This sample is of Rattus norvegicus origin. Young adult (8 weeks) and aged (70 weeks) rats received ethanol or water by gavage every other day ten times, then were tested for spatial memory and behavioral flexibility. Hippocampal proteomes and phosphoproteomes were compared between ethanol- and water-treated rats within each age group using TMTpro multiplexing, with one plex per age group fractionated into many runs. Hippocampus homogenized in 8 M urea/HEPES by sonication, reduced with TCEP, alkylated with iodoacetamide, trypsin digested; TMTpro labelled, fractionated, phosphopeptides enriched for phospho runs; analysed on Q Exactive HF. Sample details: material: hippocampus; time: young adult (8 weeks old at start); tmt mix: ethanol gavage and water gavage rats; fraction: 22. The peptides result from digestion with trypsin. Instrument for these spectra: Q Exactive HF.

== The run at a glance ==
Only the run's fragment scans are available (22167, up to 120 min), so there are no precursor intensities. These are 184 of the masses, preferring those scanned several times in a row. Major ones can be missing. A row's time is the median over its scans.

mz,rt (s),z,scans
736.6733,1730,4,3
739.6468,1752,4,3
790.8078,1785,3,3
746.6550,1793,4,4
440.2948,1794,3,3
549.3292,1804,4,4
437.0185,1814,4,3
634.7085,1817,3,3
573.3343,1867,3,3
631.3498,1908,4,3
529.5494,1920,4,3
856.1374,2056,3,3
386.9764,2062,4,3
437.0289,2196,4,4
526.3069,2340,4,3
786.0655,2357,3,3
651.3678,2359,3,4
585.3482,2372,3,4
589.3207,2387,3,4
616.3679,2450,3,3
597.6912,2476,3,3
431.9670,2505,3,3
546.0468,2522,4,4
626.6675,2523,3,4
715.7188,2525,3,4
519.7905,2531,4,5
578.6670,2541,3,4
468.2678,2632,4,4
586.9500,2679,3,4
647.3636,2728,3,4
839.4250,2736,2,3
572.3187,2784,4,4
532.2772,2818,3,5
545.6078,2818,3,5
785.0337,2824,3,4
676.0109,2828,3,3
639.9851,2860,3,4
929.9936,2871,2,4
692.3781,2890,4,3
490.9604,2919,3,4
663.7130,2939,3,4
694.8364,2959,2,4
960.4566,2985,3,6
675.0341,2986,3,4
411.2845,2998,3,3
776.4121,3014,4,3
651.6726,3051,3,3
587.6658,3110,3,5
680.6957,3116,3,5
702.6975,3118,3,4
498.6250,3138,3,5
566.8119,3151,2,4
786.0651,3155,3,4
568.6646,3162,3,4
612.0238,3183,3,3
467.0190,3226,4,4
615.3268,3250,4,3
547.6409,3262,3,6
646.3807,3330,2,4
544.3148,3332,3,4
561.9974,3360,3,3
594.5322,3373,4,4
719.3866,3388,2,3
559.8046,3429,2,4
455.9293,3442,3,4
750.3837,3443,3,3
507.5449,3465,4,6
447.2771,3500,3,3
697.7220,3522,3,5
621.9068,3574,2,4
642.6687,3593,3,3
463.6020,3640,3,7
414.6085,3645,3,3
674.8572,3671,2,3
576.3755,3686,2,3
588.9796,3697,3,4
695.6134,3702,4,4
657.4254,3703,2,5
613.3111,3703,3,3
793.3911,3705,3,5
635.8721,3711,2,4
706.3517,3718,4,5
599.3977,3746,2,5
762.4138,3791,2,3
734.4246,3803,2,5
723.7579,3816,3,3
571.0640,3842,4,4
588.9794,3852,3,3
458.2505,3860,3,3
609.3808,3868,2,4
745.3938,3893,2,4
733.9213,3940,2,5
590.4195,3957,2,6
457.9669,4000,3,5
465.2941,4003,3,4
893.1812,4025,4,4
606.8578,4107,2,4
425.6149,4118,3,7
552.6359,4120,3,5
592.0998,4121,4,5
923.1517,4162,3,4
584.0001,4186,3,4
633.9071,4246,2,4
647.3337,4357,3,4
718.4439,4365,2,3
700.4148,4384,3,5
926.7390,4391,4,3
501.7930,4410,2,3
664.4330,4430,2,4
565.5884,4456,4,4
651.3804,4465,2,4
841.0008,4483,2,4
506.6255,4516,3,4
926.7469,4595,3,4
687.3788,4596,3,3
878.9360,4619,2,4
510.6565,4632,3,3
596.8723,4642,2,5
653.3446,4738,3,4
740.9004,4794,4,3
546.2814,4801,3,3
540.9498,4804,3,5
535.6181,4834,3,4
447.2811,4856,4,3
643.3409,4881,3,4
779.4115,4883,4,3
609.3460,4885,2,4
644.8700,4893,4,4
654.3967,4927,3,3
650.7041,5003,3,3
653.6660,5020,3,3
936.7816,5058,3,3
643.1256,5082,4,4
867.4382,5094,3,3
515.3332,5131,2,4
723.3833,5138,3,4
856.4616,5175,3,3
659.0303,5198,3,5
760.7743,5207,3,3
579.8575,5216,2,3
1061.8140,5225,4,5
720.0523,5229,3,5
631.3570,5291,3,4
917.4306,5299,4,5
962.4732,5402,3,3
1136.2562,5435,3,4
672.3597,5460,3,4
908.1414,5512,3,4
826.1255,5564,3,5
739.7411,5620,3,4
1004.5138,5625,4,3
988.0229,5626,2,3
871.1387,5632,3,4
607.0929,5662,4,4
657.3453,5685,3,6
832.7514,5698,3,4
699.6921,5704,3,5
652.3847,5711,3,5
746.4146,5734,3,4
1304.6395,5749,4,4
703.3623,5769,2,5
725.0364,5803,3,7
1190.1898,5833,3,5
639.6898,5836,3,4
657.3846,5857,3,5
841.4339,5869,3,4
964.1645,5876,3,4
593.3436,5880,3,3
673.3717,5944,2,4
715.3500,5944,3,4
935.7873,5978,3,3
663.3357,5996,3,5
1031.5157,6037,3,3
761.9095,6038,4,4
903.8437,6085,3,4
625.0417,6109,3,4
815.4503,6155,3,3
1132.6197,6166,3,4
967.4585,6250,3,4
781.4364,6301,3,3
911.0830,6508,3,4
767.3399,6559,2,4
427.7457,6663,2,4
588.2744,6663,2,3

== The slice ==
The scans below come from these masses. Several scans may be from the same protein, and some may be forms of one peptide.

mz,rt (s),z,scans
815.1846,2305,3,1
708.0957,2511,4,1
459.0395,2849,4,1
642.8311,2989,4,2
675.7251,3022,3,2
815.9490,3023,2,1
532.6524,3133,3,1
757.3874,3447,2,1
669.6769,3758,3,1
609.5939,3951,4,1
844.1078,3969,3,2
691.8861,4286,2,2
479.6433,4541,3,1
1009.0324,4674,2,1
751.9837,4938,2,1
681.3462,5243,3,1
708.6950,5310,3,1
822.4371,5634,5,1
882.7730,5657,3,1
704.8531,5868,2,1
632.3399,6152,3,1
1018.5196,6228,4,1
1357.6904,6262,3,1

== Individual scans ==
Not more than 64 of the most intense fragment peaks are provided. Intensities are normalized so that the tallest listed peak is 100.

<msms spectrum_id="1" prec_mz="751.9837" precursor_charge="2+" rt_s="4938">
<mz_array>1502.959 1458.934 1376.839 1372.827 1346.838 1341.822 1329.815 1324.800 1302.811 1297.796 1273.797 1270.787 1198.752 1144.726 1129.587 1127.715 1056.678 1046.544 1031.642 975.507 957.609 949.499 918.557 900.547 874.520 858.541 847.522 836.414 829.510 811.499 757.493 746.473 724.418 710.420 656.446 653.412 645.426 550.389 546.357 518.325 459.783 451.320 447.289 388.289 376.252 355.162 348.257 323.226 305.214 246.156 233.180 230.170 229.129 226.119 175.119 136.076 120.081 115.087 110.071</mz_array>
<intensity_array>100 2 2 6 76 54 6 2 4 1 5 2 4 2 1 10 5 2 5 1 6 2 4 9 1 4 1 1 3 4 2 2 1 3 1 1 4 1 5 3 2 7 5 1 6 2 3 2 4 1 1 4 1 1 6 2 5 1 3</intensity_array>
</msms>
Explained peaks:
m/z 175.119: y1
m/z 246.156: y2
m/z 656.446: y6
m/z 757.493: y7
m/z 858.541: y8
m/z 957.609: y9
m/z 1056.678: y10
m/z 1127.715: y11
m/z 376.252: b1
m/z 447.289: b2
m/z 546.357: b3
m/z 645.426: b4
m/z 746.473: b5
m/z 847.522: b6
m/z 918.557: b7
m/z 1031.642: b8
m/z 1144.726: b9
m/z 229.129: y2-NH3
m/z 829.510: b6-H2O
m/z 900.547: b7-H2O
m/z 348.257: a1
m/z 1502.959: prec
m/z 305.214: tag ion
Sequence: [TMTpro]-AAVVTTAILIAR [0.99]

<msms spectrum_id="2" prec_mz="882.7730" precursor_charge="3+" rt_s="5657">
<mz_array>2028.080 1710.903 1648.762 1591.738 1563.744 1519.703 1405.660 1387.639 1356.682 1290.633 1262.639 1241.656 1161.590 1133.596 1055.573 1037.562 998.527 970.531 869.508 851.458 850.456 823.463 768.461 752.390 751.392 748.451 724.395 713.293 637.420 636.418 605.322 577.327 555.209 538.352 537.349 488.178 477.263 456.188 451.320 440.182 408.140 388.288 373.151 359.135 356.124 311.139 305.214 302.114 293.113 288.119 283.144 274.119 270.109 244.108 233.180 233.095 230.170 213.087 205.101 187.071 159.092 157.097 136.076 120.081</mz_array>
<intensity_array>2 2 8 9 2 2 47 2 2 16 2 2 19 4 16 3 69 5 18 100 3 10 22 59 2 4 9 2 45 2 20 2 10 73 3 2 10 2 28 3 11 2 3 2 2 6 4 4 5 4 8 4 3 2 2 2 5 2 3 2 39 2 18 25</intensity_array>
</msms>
Explained peaks:
m/z 451.320: y1
m/z 538.352: y2
m/z 637.420: y3
m/z 768.461: y4
m/z 869.508: y5
m/z 1055.573: y7
m/z 1241.656: y8
m/z 1356.682: y9
m/z 477.263: b2
m/z 605.322: b3
m/z 752.390: b4
m/z 851.458: b5
m/z 998.527: b6
m/z 1161.590: b7
m/z 1290.633: b8
m/z 1405.660: b9
m/z 1591.738: b10
m/z 1648.762: b11
m/z 1037.562: y7-H2O
m/z 1387.639: b9-H2O
m/z 577.327: a3
m/z 724.395: a4
m/z 823.463: a5
m/z 970.531: a6
m/z 1133.596: a7
m/z 1262.639: a8
m/z 1563.744: a10
m/z 187.071: internal-GE
m/z 205.101: internal-TM-CO
m/z 233.095: internal-TM
m/z 244.108: internal-WG
m/z 270.109: internal-GET-H2O
m/z 274.119: internal-DW-CO
m/z 283.144: internal-FY-CO
m/z 288.119: internal-GET
m/z 293.113: internal-YE
m/z 302.114: internal-DW
m/z 311.139: internal-FY
m/z 359.135: internal-DWG
m/z 373.151: internal-WGE
m/z 408.140: internal-YED
m/z 440.182: internal-FYE
m/z 488.178: internal-EDWG
m/z 555.209: internal-FYED
m/z 120.081: imm F
m/z 136.076: imm Y
m/z 159.092: imm W
m/z 305.214: tag ion
Sequence: [TMTpro]-GDQFVFYEDWGETMVSK[TMTpro] [0.99]

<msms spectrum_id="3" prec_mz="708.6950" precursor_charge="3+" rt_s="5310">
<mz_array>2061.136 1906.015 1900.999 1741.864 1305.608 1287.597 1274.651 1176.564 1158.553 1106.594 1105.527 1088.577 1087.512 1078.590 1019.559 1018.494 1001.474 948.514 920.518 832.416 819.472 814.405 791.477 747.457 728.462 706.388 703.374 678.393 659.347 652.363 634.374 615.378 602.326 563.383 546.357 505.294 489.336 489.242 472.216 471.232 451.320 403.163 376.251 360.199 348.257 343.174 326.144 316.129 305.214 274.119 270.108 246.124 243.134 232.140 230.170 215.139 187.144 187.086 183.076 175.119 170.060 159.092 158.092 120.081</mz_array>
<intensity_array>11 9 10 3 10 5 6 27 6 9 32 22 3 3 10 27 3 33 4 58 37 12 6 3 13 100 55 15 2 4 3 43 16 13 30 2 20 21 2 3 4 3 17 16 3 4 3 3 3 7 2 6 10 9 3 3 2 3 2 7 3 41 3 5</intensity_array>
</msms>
Explained peaks:
m/z 175.119: y1
m/z 232.140: y2
m/z 360.199: y3
m/z 489.242: y4
m/z 602.326: y5
m/z 703.374: y6
m/z 832.416: y7
m/z 1018.494: y8
m/z 1105.527: y9
m/z 1176.564: y10
m/z 1305.608: y11
m/z 376.251: b1
m/z 489.336: b2
m/z 546.357: b3
m/z 706.388: b4
m/z 819.472: b5
m/z 948.514: b6
m/z 1019.559: b7
m/z 1106.594: b8
m/z 158.092: y1-NH3
m/z 343.174: y3-NH3
m/z 471.232: y4-H2O
m/z 472.216: y4-NH3
m/z 814.405: y7-H2O
m/z 1001.474: y8-NH3
m/z 1087.512: y9-H2O
m/z 1158.553: y10-H2O
m/z 1287.597: y11-H2O
m/z 1088.577: b8-H2O
m/z 1274.651: b9-H2O
m/z 348.257: a1
m/z 678.393: a4
m/z 791.477: a5
m/z 920.518: a6
m/z 1078.590: a8
m/z 187.144: internal-TI-CO
m/z 215.139: internal-TI
m/z 243.134: internal-LE
m/z 246.124: internal-SW-CO
m/z 274.119: internal-SW
m/z 316.129: internal-WE
m/z 403.163: internal-C[Carbamidomethyl]LE
m/z 159.092: imm W
m/z 305.214: tag ion
Sequence: [TMTpro]-ALGC[Carbamidomethyl]LEASWETIEQGR [0.99]

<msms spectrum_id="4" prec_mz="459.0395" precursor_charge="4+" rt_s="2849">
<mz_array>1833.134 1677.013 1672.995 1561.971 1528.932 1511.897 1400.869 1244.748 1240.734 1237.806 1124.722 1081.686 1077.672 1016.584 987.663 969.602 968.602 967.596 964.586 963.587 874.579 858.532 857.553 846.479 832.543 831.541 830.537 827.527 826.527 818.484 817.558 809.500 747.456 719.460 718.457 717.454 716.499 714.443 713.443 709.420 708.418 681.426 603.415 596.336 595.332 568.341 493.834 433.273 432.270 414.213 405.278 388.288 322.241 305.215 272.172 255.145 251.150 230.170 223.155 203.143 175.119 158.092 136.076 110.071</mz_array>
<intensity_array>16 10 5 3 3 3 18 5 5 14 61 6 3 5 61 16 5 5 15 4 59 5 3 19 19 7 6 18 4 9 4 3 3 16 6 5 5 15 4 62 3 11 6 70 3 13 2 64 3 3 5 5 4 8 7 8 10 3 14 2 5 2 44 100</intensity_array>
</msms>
Explained peaks:
m/z 175.119: y1
m/z 272.172: y2
m/z 817.558: y4
m/z 874.579: y5
m/z 987.663: y6
m/z 1124.722: y7
m/z 1237.806: y8
m/z 1400.869: y9
m/z 433.273: b1
m/z 596.336: b2
m/z 709.420: b3
m/z 846.479: b4
m/z 1016.584: b6
m/z 1561.971: b8
m/z 158.092: y1-NH3
m/z 255.145: y2-NH3
m/z 857.553: y5-NH3
m/z 405.278: a1
m/z 568.341: a2
m/z 681.426: a3
m/z 818.484: a4
m/z 1833.134: prec
m/z 223.155: internal-LH-CO
m/z 251.150: internal-LH
m/z 414.213: internal-YLH
m/z 603.415: internal-GLK[TMTpro]
m/z 716.499: internal-IGLK[TMTpro]
m/z 110.071: imm H
m/z 136.076: imm Y
m/z 305.215: tag ion
Sequence: [TMTpro]-QYLHIGLK[TMTpro]PR [0.99]

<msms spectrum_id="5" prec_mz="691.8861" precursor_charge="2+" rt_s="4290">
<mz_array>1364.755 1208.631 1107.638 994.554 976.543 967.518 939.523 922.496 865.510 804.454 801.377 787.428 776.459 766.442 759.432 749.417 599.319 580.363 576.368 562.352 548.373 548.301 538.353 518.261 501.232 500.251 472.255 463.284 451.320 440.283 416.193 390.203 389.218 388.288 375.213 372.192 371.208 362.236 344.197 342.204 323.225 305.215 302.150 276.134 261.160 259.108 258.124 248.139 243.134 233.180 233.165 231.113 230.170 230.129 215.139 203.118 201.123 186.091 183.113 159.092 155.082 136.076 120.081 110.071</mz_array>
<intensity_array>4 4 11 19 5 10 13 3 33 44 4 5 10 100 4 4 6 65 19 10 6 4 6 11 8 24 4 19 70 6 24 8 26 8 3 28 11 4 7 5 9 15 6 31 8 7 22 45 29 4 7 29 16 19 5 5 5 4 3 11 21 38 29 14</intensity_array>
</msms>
Explained peaks:
m/z 451.320: y1
m/z 580.363: y2
m/z 766.442: y3
m/z 865.510: y4
m/z 994.554: y5
m/z 1107.638: y6
m/z 276.134: b2
m/z 389.218: b3
m/z 518.261: b4
m/z 562.352: y2-H2O
m/z 749.417: y3-NH3
m/z 976.543: y5-H2O
m/z 258.124: b2-H2O
m/z 259.108: b2-NH3
m/z 371.208: b3-H2O
m/z 372.192: b3-NH3
m/z 500.251: b4-H2O
m/z 501.232: b4-NH3
m/z 599.319: b5-H2O
m/z 248.139: a2
m/z 215.139: internal-LE-CO
m/z 233.165: internal-FL-CO
m/z 243.134: internal-LE
m/z 261.160: internal-FL
m/z 342.204: internal-LEV
m/z 390.203: internal-FLE
m/z 120.081: imm F
m/z 159.092: imm W
m/z 305.215: tag ion
Sequence: QFLEVWEK[TMTpro] [0.99]

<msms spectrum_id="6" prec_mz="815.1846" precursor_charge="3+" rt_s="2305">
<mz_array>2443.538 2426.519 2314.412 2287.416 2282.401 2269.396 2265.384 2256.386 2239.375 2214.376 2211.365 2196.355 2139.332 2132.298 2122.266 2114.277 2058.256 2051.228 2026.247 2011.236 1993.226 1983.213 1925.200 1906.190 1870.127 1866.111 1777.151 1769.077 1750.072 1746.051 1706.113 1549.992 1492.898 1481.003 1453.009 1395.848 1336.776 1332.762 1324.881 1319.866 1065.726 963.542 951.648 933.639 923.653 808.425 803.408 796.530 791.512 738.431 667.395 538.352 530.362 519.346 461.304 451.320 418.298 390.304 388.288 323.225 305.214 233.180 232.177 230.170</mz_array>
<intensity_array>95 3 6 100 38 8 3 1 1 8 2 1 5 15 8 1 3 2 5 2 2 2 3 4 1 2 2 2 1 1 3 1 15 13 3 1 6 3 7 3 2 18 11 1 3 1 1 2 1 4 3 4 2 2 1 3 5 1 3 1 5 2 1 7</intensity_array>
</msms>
Explained peaks:
m/z 451.320: y1
m/z 538.352: y2
m/z 667.395: y3
m/z 738.431: y4
m/z 963.542: y6
m/z 1395.848: y7
m/z 1492.898: y8
m/z 1925.200: y9
m/z 2026.247: y10
m/z 418.298: b1
m/z 519.346: b2
m/z 951.648: b3
m/z 1481.003: b5
m/z 1706.113: b7
m/z 1777.151: b8
m/z 1906.190: b9
m/z 1993.226: b10
m/z 933.639: b3-H2O
m/z 390.304: a1
m/z 923.653: a3
m/z 1453.009: a5
m/z 2443.538: prec
m/z 305.214: tag ion
Sequence: [TMTpro]-LTK[TMTpro]PK[TMTpro]PQAESK[TMTpro] [0.99]

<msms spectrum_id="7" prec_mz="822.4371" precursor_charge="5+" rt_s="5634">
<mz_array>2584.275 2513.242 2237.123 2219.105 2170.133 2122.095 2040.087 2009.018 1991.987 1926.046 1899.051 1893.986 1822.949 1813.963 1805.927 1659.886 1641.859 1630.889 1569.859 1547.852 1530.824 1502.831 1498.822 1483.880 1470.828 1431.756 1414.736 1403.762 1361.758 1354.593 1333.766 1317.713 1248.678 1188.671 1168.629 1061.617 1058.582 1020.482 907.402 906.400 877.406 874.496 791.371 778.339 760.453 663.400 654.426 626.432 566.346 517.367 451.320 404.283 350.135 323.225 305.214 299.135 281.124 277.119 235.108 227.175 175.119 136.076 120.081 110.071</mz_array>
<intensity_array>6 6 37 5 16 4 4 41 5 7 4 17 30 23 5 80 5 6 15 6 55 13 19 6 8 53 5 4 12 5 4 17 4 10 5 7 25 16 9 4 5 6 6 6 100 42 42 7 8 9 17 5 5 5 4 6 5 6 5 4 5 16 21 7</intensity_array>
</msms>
Explained peaks:
m/z 451.320: y1
m/z 566.346: y2
m/z 663.400: y3
m/z 760.453: y4
m/z 874.496: y5
m/z 1058.582: y7
m/z 404.283: b1
m/z 517.367: b2
m/z 654.426: b3
m/z 1188.671: b8
m/z 1317.713: b9
m/z 1431.756: b10
m/z 1530.824: b11
m/z 1168.629: y8-H2O
m/z 1414.736: b10-NH3
m/z 1641.859: b12-NH3
m/z 2219.105: b17-NH3
m/z 626.432: a3
m/z 1403.762: a10
m/z 1502.831: a11
m/z 227.175: internal-IL
m/z 235.108: internal-YA
m/z 277.119: internal-FE
m/z 281.124: internal-PSN-H2O
m/z 299.135: internal-PSN
m/z 350.135: internal-YAD
m/z 110.071: imm H
m/z 120.081: imm F
m/z 136.076: imm Y
m/z 305.214: tag ion
Sequence: [TMTpro]-VLHPPPDQENVQYADLDFEAILLQPSNPPDK[TMTpro] [0.90]

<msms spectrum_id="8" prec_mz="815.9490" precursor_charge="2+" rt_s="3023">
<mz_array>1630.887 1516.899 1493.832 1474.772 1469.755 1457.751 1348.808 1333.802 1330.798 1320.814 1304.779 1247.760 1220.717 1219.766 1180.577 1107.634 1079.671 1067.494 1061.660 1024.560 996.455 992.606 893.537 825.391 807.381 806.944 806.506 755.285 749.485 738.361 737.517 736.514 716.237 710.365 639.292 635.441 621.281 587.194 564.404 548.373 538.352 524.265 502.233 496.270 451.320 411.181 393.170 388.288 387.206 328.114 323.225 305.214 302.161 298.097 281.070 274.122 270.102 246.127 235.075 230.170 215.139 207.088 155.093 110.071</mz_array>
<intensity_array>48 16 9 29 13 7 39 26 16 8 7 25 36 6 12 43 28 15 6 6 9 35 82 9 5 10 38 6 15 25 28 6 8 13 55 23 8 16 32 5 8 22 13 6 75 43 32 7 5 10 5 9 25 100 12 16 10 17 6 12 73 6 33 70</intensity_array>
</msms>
Explained peaks:
m/z 451.320: y1
m/z 564.404: y2
m/z 635.441: y3
m/z 749.485: y4
m/z 806.506: y5
m/z 893.537: y6
m/z 992.606: y7
m/z 1107.634: y8
m/z 1220.717: y9
m/z 1333.802: y10
m/z 1493.832: y11
m/z 298.097: b2
m/z 411.181: b3
m/z 524.265: b4
m/z 639.292: b5
m/z 738.361: b6
m/z 825.391: b7
m/z 996.455: b9
m/z 1067.494: b10
m/z 1180.577: b11
m/z 393.170: b3-H2O
m/z 621.281: b5-H2O
m/z 807.381: b7-H2O
m/z 270.102: a2
m/z 496.270: a4
m/z 710.365: a6
m/z 806.944: prec-H2O^2+
m/z 1630.887: prec
m/z 246.127: internal-C[Carbamidomethyl]I-CO
m/z 274.122: internal-C[Carbamidomethyl]I
m/z 387.206: internal-C[Carbamidomethyl]IL
m/z 502.233: internal-C[Carbamidomethyl]ILD
m/z 110.071: imm H
m/z 305.214: tag ion
Sequence: HC[Carbamidomethyl]ILDVSGNAIK[TMTpro] [0.99]

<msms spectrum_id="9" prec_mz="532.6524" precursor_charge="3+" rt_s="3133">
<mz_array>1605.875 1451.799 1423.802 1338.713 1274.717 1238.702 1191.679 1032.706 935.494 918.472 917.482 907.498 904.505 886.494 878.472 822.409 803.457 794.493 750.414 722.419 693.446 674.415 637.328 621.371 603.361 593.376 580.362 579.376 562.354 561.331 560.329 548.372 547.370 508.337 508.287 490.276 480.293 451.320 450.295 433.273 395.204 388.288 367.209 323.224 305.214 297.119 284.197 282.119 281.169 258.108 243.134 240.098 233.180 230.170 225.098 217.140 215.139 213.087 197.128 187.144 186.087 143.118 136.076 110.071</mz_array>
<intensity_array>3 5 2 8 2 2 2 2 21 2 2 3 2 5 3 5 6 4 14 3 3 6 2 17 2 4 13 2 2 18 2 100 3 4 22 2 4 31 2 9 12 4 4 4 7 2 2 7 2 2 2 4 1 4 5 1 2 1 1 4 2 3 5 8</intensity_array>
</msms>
Explained peaks:
m/z 451.320: y1
m/z 548.372: y2
m/z 225.098: b2
m/z 282.119: b3
m/z 395.204: b4
m/z 508.287: b5
m/z 621.371: b6
m/z 750.414: b7
m/z 878.472: b8
m/z 935.494: b9
m/z 490.276: b5-H2O
m/z 603.361: b6-H2O
m/z 917.482: b9-H2O
m/z 918.472: b9-NH3
m/z 367.209: a4
m/z 480.293: a5
m/z 593.376: a6
m/z 722.419: a7
m/z 907.498: a9
m/z 186.087: internal-QG
m/z 215.139: internal-IE-CO
m/z 240.098: internal-EQ-H2O
m/z 243.134: internal-IE
m/z 258.108: internal-EQ
m/z 284.197: internal-GLL
m/z 110.071: imm H
m/z 305.214: tag ion
Sequence: SHGLLIEQGIPK[TMTpro] [0.99]

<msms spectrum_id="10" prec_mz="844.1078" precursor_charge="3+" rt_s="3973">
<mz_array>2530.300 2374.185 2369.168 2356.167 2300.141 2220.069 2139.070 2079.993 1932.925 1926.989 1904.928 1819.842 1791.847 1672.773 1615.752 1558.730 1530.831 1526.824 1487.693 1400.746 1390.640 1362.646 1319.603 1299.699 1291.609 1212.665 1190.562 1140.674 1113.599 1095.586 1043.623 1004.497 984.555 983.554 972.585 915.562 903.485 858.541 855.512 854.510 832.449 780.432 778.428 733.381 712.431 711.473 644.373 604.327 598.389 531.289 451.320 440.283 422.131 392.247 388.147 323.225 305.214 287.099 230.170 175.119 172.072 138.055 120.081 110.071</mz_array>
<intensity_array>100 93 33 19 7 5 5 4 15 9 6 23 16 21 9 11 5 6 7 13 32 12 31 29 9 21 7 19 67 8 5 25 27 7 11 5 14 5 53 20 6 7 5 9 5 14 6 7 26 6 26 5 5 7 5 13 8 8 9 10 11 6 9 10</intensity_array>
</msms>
Explained peaks:
m/z 451.320: y1
m/z 598.389: y2
m/z 711.473: y3
m/z 858.541: y4
m/z 915.562: y5
m/z 972.585: y6
m/z 1043.623: y7
m/z 1140.674: y8
m/z 1526.824: y12
m/z 1926.989: y15
m/z 2139.070: y17
m/z 392.247: b1
m/z 604.327: b3
m/z 1004.497: b6
m/z 1190.562: b8
m/z 1319.603: b9
m/z 1390.640: b10
m/z 1487.693: b11
m/z 1558.730: b12
m/z 1615.752: b13
m/z 1672.773: b14
m/z 1819.842: b15
m/z 1932.925: b16
m/z 2079.993: b17
m/z 1291.609: a9
m/z 1362.646: a10
m/z 1791.847: a15
m/z 1904.928: a16
m/z 2530.300: prec
m/z 120.081: imm F
m/z 305.214: tag ion
Sequence: [TMTpro]-SPDREDGEEAPAGGFLFK[TMTpro] [0.99]

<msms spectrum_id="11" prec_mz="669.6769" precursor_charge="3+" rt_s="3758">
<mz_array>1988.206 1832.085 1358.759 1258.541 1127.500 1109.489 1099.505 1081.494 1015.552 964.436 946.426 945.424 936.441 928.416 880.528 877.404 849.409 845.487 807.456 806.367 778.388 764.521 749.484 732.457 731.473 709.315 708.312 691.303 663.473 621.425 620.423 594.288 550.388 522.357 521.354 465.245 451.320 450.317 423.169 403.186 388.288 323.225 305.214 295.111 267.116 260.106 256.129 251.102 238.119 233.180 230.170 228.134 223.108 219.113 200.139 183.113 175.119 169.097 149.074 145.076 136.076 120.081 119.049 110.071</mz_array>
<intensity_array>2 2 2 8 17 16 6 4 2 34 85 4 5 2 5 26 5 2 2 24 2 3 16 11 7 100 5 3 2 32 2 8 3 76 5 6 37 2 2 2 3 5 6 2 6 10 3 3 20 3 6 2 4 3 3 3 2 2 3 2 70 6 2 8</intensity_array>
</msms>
Explained peaks:
m/z 451.320: y1
m/z 522.357: y2
m/z 621.425: y3
m/z 749.484: y4
m/z 880.528: y5
m/z 465.245: b1
m/z 594.288: b2
m/z 709.315: b3
m/z 806.367: b4
m/z 877.404: b5
m/z 964.436: b6
m/z 1127.500: b7
m/z 1258.541: b8
m/z 731.473: y4-H2O
m/z 732.457: y4-NH3
m/z 691.303: b3-H2O
m/z 946.426: b6-H2O
m/z 1109.489: b7-H2O
m/z 849.409: a5
m/z 936.441: a6
m/z 1099.505: a7
m/z 169.097: internal-PA
m/z 200.139: internal-QV-CO
m/z 223.108: internal-SY-CO
m/z 228.134: internal-QV
m/z 238.119: internal-PAS-H2O
m/z 251.102: internal-SY
m/z 256.129: internal-PAS
m/z 260.106: internal-MQ
m/z 267.116: internal-YM-CO
m/z 295.111: internal-YM
m/z 423.169: internal-YMQ
m/z 136.076: imm Y
m/z 305.214: tag ion
Sequence: [TMTpro]-C[Carbamidomethyl]EDPASYMQVAK[TMTpro] [0.99]

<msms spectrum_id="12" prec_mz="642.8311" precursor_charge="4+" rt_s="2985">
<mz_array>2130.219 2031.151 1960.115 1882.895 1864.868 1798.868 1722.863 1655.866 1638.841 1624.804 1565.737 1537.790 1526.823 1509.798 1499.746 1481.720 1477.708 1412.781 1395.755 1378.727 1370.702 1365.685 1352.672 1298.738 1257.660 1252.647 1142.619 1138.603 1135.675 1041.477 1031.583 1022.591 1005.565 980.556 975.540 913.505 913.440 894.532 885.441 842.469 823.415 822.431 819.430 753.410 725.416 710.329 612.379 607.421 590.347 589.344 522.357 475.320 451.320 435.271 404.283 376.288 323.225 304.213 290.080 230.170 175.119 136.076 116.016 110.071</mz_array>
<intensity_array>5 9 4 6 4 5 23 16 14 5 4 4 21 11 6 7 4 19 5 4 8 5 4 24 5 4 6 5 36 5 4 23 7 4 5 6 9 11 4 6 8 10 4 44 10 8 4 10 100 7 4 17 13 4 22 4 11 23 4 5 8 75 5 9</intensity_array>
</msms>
Explained peaks:
m/z 175.119: y1
m/z 607.421: y2
m/z 304.213: y2^2+
m/z 894.532: y5
m/z 1022.591: y6
m/z 1135.675: y7
m/z 1298.738: y8
m/z 1412.781: y9
m/z 1526.823: y10
m/z 1655.866: y11
m/z 404.283: b1
m/z 475.320: b2
m/z 590.347: b3
m/z 753.410: b4
m/z 913.440: b5
m/z 1005.565: y6-NH3
m/z 1395.755: y9-NH3
m/z 1509.798: y10-NH3
m/z 1638.841: y11-NH3
m/z 819.430: y11-H2O^2+
m/z 1798.868: y12-NH3
m/z 376.288: a1
m/z 725.416: a4
m/z 885.441: a5
m/z 290.080: internal-C[Carbamidomethyl]E
m/z 136.076: imm Y
Sequence: [TMTpro]-VADYC[Carbamidomethyl]ENNYIQATDK[TMTpro]R [0.99]

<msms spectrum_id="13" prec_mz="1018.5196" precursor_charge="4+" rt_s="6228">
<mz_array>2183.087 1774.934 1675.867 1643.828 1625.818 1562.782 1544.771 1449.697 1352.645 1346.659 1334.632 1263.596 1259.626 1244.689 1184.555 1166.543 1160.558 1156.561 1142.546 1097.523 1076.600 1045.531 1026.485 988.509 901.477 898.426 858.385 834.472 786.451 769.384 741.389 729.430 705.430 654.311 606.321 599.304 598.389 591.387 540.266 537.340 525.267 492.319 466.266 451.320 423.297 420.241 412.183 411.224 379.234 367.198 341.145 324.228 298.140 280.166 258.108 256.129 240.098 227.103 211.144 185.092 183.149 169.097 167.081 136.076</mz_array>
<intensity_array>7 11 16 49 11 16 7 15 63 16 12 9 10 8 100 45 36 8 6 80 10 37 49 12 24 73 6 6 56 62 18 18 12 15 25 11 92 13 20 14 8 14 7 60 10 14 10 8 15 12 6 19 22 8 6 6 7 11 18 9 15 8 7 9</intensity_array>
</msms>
Explained peaks:
m/z 451.320: y1
m/z 598.389: y2
m/z 729.430: y3
m/z 786.451: y4
m/z 901.477: y5
m/z 988.509: y6
m/z 1045.531: y7
m/z 1160.558: y8
m/z 1259.626: y9
m/z 1346.659: y10
m/z 1643.828: y13
m/z 2183.087: y18
m/z 420.241: b1
m/z 606.321: b2
m/z 769.384: b3
m/z 898.426: b4
m/z 1026.485: b5
m/z 1097.523: b6
m/z 1184.555: b7
m/z 1352.645: b9
m/z 1449.697: b10
m/z 1562.782: b11
m/z 1675.867: b12
m/z 1774.934: b13
m/z 1142.546: y8-H2O
m/z 1625.818: y13-H2O
m/z 1166.543: b7-H2O
m/z 1263.596: b8-H2O
m/z 1334.632: b9-H2O
m/z 1544.771: b11-H2O
m/z 741.389: a3
m/z 1156.561: a7
m/z 167.081: internal-SP-H2O
m/z 169.097: internal-PA
m/z 183.149: internal-PL-CO
m/z 185.092: internal-SP
m/z 211.144: internal-PL
m/z 227.103: internal-PE
m/z 240.098: internal-EQ-H2O
m/z 256.129: internal-ASP
m/z 258.108: internal-EQ
m/z 298.140: internal-PEA
m/z 324.228: internal-PLL
m/z 341.145: internal-NPE
m/z 379.234: internal-PAPL
m/z 411.224: internal-PEAL
m/z 412.183: internal-NPEA
m/z 423.297: internal-PLLV
m/z 492.319: internal-PAPLL
m/z 537.340: internal-PLLVN
m/z 540.266: internal-PEALE
m/z 591.387: internal-PAPLLV
m/z 599.304: internal-PSLSVN[Deamidated]
m/z 136.076: imm Y
Sequence: [TMTpro]-DWYEQASPAPLLVNPEALEPSLSVN[Deamidated]GSDGMFK[TMTpro] [0.99]

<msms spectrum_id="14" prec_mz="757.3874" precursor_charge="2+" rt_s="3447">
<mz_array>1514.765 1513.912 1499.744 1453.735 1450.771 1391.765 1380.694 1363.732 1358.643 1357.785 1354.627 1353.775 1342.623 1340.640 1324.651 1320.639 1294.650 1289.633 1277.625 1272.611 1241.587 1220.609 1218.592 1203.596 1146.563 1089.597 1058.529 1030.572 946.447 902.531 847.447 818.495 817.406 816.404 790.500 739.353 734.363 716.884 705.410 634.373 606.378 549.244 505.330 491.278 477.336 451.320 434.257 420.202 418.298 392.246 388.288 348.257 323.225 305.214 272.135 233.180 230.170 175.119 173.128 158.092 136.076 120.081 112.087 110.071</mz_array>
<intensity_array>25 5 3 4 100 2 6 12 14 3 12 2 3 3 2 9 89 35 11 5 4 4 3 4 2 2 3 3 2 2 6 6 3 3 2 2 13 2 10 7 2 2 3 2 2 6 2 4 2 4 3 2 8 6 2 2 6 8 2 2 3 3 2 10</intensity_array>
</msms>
Explained peaks:
m/z 175.119: y1
m/z 420.202: y3
m/z 549.244: y4
m/z 392.246: b1
m/z 505.330: b2
m/z 634.373: b3
m/z 705.410: b4
m/z 818.495: b5
m/z 158.092: y1-NH3
m/z 272.135: y2-NH3
m/z 816.404: y7-CH4SO
m/z 1058.529: y9-CH4SO
m/z 1030.572: b7-CH4SO
m/z 477.336: a2
m/z 606.378: a3
m/z 790.500: a5
m/z 112.087: imm R-NH3
m/z 305.214: tag ion
Sequence: [TMTpro]-SIEALM[Oxidation]EMNR [0.90]

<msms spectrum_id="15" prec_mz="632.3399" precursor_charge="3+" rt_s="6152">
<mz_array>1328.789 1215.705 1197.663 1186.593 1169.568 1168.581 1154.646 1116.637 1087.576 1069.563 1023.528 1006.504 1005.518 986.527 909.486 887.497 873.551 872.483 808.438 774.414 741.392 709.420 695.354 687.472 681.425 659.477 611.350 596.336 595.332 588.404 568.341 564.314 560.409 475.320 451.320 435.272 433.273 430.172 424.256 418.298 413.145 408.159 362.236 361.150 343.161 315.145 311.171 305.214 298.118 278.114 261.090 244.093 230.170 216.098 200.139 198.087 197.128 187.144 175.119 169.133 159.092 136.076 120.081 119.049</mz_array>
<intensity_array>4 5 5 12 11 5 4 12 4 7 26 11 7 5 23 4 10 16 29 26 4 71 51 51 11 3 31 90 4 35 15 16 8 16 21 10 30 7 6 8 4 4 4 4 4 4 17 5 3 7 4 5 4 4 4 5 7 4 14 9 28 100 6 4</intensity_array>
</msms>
Explained peaks:
m/z 175.119: y1
m/z 435.272: y3
m/z 564.314: y4
m/z 695.354: y5
m/z 808.438: y6
m/z 909.486: y7
m/z 1023.528: y8
m/z 1186.593: y9
m/z 362.236: b1
m/z 433.273: b2
m/z 596.336: b3
m/z 709.420: b4
m/z 872.483: b5
m/z 986.527: b6
m/z 1087.576: b7
m/z 1005.518: y8-H2O
m/z 1006.504: y8-NH3
m/z 1168.581: y9-H2O
m/z 1169.568: y9-NH3
m/z 1069.563: b7-H2O
m/z 568.341: a3
m/z 681.425: a4
m/z 198.087: internal-NT-H2O
m/z 216.098: internal-NT
m/z 261.090: internal-ME
m/z 278.114: internal-YN
m/z 408.159: internal-MEF
m/z 120.081: imm F
m/z 136.076: imm Y
m/z 305.214: tag ion
Sequence: [TMTpro]-GAYIYNTLMEFIR [0.99]

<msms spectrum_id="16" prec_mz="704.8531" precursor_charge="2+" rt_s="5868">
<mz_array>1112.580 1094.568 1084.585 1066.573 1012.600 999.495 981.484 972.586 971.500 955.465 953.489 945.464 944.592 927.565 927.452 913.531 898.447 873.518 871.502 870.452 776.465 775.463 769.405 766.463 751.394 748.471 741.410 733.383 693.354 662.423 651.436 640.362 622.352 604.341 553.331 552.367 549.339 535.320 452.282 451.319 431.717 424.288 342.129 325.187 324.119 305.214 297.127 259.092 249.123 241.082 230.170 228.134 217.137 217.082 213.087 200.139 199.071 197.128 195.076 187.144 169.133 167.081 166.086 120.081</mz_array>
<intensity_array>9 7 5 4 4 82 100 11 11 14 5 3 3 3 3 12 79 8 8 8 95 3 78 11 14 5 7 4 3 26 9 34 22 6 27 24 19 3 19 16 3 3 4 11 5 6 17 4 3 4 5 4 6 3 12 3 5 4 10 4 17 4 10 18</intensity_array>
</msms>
Explained peaks:
m/z 166.086: y1
m/z 297.127: y2
m/z 452.282: b1
m/z 553.331: b2
m/z 640.362: b3
m/z 769.405: b4
m/z 898.447: b5
m/z 999.495: b6
m/z 1112.580: b7
m/z 535.320: b2-H2O
m/z 622.352: b3-H2O
m/z 751.394: b4-H2O
m/z 981.484: b6-H2O
m/z 1094.568: b7-H2O
m/z 424.288: a1
m/z 741.410: a4
m/z 870.452: a5
m/z 971.500: a6
m/z 1084.585: a7
m/z 199.071: internal-SE-H2O
m/z 217.082: internal-SE
m/z 241.082: internal-EE-H2O
m/z 259.092: internal-EE
m/z 120.081: imm F
m/z 305.214: tag ion
Sequence: [TMTpro]-FTSEETLMF [0.99]

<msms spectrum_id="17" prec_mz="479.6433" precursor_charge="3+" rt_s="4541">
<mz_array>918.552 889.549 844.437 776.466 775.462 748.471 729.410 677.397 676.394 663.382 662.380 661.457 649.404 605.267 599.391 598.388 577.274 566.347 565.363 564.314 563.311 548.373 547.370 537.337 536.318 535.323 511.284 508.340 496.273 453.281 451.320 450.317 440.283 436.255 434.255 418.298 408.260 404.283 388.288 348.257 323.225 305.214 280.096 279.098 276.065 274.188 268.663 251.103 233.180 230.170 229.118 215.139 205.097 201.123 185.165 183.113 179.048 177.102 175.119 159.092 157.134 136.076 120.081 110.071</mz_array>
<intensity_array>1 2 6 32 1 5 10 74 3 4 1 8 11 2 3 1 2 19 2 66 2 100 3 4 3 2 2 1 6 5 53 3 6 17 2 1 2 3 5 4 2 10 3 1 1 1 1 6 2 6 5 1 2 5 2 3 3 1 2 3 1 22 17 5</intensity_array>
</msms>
Explained peaks:
m/z 451.320: y1
m/z 548.373: y2
m/z 661.457: y3
m/z 436.255: b1
m/z 564.314: b2
m/z 677.397: b3
m/z 776.466: b4
m/z 889.549: b5
m/z 408.260: a1
m/z 536.318: a2
m/z 649.404: a3
m/z 748.471: a4
m/z 305.214: tag ion
Sequence: [TMTpro]-MQLVLPK[TMTpro] [0.99]

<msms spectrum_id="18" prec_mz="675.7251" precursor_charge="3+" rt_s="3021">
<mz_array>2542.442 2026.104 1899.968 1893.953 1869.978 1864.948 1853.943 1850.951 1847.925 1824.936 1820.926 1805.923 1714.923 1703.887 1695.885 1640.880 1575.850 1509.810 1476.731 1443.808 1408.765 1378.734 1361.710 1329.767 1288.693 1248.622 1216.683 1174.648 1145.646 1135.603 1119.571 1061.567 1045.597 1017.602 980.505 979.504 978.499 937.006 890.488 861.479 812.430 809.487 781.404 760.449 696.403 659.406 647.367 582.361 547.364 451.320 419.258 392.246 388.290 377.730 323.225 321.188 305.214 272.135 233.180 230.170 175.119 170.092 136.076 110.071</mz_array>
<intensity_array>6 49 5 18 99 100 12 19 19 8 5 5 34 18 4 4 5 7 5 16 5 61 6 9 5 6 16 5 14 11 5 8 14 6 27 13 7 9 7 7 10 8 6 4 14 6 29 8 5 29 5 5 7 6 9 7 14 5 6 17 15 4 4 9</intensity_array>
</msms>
Explained peaks: nothing assigned
Sequence: unidentified

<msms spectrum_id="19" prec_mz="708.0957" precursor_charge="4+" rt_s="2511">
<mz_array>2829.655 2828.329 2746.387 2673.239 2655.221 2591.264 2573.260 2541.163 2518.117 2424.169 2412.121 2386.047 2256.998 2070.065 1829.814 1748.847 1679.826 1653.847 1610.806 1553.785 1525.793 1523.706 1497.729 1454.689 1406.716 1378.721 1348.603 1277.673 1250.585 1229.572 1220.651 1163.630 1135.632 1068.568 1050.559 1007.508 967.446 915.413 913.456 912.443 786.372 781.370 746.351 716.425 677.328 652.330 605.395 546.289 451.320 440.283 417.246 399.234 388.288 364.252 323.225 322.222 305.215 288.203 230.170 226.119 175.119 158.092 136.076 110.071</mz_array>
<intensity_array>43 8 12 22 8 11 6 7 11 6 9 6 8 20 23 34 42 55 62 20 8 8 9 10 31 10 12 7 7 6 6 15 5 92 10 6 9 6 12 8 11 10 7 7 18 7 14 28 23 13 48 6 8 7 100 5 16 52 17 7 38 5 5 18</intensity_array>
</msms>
Explained peaks: nothing assigned
Sequence: unknown

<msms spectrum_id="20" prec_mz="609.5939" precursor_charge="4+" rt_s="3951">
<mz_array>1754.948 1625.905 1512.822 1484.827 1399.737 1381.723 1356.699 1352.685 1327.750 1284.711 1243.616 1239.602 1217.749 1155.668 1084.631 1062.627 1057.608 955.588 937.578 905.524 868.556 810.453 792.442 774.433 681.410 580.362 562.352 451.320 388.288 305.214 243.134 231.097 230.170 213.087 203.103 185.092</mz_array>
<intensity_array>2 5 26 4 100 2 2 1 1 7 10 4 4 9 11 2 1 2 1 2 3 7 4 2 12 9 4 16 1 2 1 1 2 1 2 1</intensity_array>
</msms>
Explained peaks:
m/z 451.320: y1
m/z 580.362: y2
m/z 681.410: y3
m/z 810.453: y4
m/z 868.556: b2
m/z 955.588: b3
m/z 1084.631: b4
m/z 1155.668: b5
m/z 1284.711: b6
m/z 1399.737: b7
m/z 1512.822: b8
m/z 1625.905: b9
m/z 1754.948: b10
m/z 562.352: y2-H2O
m/z 792.442: y4-H2O
m/z 905.524: y5-H2O
m/z 937.578: b3-H2O
m/z 1381.723: b7-H2O
m/z 1484.827: a8
m/z 203.103: internal-ET-CO
m/z 213.087: internal-ET-H2O
m/z 231.097: internal-ET
m/z 243.134: internal-LE
m/z 305.214: tag ion
Sequence: [TMTpro]-MK[TMTpro]SEAEDILETEK[TMTpro] [0.99]

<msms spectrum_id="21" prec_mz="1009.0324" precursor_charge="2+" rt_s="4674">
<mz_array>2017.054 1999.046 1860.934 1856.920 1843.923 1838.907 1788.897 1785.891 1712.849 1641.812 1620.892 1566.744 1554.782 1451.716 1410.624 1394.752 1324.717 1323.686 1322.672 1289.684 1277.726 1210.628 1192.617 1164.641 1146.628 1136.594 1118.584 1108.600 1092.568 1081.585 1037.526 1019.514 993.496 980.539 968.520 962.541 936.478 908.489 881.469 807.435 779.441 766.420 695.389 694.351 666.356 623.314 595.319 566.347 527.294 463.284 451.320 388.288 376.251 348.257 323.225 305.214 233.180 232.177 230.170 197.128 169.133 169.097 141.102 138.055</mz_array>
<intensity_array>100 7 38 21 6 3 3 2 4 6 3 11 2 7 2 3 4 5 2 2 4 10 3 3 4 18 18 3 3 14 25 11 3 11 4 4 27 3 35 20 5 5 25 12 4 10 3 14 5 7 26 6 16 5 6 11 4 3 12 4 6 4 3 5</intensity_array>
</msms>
Explained peaks:
m/z 451.320: y1
m/z 566.347: y2
m/z 695.389: y3
m/z 881.469: y4
m/z 980.539: y5
m/z 1081.585: y6
m/z 1210.628: y7
m/z 1394.752: y9
m/z 1554.782: y10
m/z 1641.812: y11
m/z 376.251: b1
m/z 463.284: b2
m/z 623.314: b3
m/z 694.351: b4
m/z 807.435: b5
m/z 936.478: b6
m/z 1037.526: b7
m/z 1136.594: b8
m/z 1322.672: b9
m/z 1451.716: b10
m/z 1566.744: b11
m/z 1192.617: y7-H2O
m/z 1019.514: b7-H2O
m/z 1118.584: b8-H2O
m/z 348.257: a1
m/z 595.319: a3
m/z 666.356: a4
m/z 779.441: a5
m/z 908.489: a6
m/z 1108.600: a8
m/z 2017.054: prec
m/z 305.214: tag ion
Sequence: [TMTpro]-ASC[Carbamidomethyl]ALETVWEDK[TMTpro] [0.99]

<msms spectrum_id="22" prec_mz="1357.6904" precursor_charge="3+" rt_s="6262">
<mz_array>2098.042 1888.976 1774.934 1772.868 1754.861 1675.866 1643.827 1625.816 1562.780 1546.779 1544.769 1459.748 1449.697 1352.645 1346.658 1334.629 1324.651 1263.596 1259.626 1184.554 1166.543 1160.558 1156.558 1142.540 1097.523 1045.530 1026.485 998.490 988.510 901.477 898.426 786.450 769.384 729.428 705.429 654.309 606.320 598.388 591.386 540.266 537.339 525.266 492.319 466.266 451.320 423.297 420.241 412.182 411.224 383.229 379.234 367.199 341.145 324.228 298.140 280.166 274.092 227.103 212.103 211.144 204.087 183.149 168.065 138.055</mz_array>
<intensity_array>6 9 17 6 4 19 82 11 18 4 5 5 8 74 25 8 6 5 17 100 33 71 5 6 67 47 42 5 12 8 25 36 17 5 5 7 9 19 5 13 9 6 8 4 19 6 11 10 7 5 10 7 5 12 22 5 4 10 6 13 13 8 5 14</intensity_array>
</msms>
Same neutral mass as scan 13, at another charge. Shared peaks include that scan's y4, y5, y6, y7, y8, y9, y10 and y13.
Explained peaks:
m/z 451.320: y1
m/z 598.388: y2
m/z 729.428: y3
m/z 786.450: y4
m/z 901.477: y5
m/z 988.510: y6
m/z 1045.530: y7
m/z 1160.558: y8
m/z 1259.626: y9
m/z 1346.658: y10
m/z 1459.748: y11
m/z 1546.779: y12
m/z 1643.827: y13
m/z 1772.868: y14
m/z 420.241: b1
m/z 606.320: b2
m/z 769.384: b3
m/z 898.426: b4
m/z 1026.485: b5
m/z 1097.523: b6
m/z 1184.554: b7
m/z 1352.645: b9
m/z 1449.697: b10
m/z 1562.780: b11
m/z 1675.866: b12
m/z 1774.934: b13
m/z 1888.976: b14
m/z 1142.540: y8-H2O
m/z 1625.816: y13-H2O
m/z 1754.861: y14-H2O
m/z 1166.543: b7-H2O
m/z 1263.596: b8-H2O
m/z 1334.629: b9-H2O
m/z 1544.769: b11-H2O
m/z 2098.042: b16-NH3
m/z 998.490: a5
m/z 1156.558: a7
m/z 1324.651: a9
m/z 183.149: internal-PL-CO
m/z 211.144: internal-PL
m/z 212.103: internal-NP
m/z 227.103: internal-PE
m/z 298.140: internal-PEA
m/z 324.228: internal-PLL
m/z 341.145: internal-NPE
m/z 379.234: internal-PAPL
m/z 411.224: internal-PEAL
m/z 412.182: internal-NPEA
m/z 423.297: internal-PLLV
m/z 492.319: internal-PAPLL
m/z 537.339: internal-PLLVN
m/z 540.266: internal-PEALE
m/z 591.386: internal-PAPLLV
Sequence: [TMTpro]-DWYEQASPAPLLVNPEALEPSLSVN[Deamidated]GSDGMFK[TMTpro] [0.99]

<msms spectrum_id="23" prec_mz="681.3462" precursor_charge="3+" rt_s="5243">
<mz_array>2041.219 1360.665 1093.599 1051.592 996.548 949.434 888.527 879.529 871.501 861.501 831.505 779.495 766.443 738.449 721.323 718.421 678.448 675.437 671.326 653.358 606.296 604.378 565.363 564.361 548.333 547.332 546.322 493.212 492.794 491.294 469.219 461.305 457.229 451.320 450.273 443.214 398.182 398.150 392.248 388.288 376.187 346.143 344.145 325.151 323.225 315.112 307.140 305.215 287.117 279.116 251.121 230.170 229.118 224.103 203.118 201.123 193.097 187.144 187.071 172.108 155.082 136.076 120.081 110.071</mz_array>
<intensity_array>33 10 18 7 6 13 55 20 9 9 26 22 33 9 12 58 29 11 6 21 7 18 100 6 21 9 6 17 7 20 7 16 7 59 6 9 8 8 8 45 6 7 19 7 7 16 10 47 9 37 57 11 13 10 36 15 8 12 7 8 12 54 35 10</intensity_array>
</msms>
Explained peaks:
m/z 451.320: y1
m/z 565.363: y2
m/z 678.448: y3
m/z 779.495: y4
m/z 996.548: y6
m/z 1093.599: y7
m/z 279.116: b2
m/z 493.212: b4
m/z 606.296: b5
m/z 721.323: b6
m/z 949.434: b8
m/z 548.333: y2-NH3
m/z 251.121: a2
m/z 315.112: internal-PGC[Carbamidomethyl]
m/z 344.145: internal-DID
m/z 346.143: internal-MVD
m/z 443.214: internal-VDID
m/z 457.229: internal-DIDL
m/z 120.081: imm F
m/z 305.215: tag ion
Sequence: FMVDIDLDPGC[Carbamidomethyl]TLNK[TMTpro] [0.99]

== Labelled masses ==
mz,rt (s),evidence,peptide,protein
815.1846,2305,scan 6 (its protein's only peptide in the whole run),[TMTpro]-LTK[TMTpro]PK[TMTpro]PQAESK[TMTpro],Ptn (rests on one peptide)
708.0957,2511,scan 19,not assigned,-
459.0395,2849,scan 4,[TMTpro]-QYLHIGLK[TMTpro]PR,Nlgn2
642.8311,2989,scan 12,[TMTpro]-VADYC[Carbamidomethyl]ENNYIQATDK[TMTpro]R,Abi1
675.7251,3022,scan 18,not assigned,-
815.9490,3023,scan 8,HC[Carbamidomethyl]ILDVSGNAIK[TMTpro],Dlg3 (or a close relative)
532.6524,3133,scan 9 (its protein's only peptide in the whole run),SHGLLIEQGIPK[TMTpro],Nt5c3a (rests on one peptide)
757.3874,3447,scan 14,[TMTpro]-SIEALM[Oxidation]EMNR,Dlg3
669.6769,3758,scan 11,[TMTpro]-C[Carbamidomethyl]EDPASYMQVAK[TMTpro],Slc30a1
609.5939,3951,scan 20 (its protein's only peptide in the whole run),[TMTpro]-MK[TMTpro]SEAEDILETEK[TMTpro],Plgrkt (rests on one peptide)
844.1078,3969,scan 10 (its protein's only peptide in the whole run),[TMTpro]-SPDREDGEEAPAGGFLFK[TMTpro],Synm (rests on one peptide)
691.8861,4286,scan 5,QFLEVWEK[TMTpro],Apeh
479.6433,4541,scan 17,[TMTpro]-MQLVLPK[TMTpro],Serpine2
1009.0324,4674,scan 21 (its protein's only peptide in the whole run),[TMTpro]-ASC[Carbamidomethyl]ALETVWEDK[TMTpro],Eef1d (or a close relative) (rests on one peptide)
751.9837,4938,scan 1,[TMTpro]-AAVVTTAILIAR,Serpine2
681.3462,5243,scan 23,FMVDIDLDPGC[Carbamidomethyl]TLNK[TMTpro],Tars1
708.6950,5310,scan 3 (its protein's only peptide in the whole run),[TMTpro]-ALGC[Carbamidomethyl]LEASWETIEQGR,Mug1 (or a close relative) (rests on one peptide)
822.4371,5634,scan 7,[TMTpro]-VLHPPPDQENVQYADLDFEAILLQPSNPPDK[TMTpro],Apeh
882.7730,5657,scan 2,[TMTpro]-GDQFVFYEDWGETMVSK[TMTpro],Apeh
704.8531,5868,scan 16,[TMTpro]-FTSEETLMF,Cyria
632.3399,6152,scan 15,[TMTpro]-GAYIYNTLMEFIR,Tars1
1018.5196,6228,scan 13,[TMTpro]-DWYEQASPAPLLVNPEALEPSLSVN[Deamidated]GSDGMFK[TMTpro],Dlg3
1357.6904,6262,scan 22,[TMTpro]-DWYEQASPAPLLVNPEALEPSLSVN[Deamidated]GSDGMFK[TMTpro],Dlg3

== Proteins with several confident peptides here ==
- Scans 1 and 17: 2 peptides of Glia-derived nexin (Serpine2, P07092). These scans cover residues 289-295 and 353-364 of its 397 residues.
- Scans 2, 5 and 7: 3 peptides of Acylamino-acid-releasing enzyme (Apeh, P13676). These scans cover residues 119-126, 203-219 and 467-497 of its 732 residues.
- Scans 8, 13, 14 and 22: 3 peptides of Disks large homolog 3 (Dlg3, Q62936). These scans cover residues 115-146, 750-761 and 779-788 of its 849 residues. 1 of the peptides could also come from a close relative.
- Scans 15 and 23: 2 peptides of Threonine--tRNA ligase 1, cytoplasmic (Tars1, Q5XHY5). These scans cover residues 321-333 and 618-632 of its 695 residues.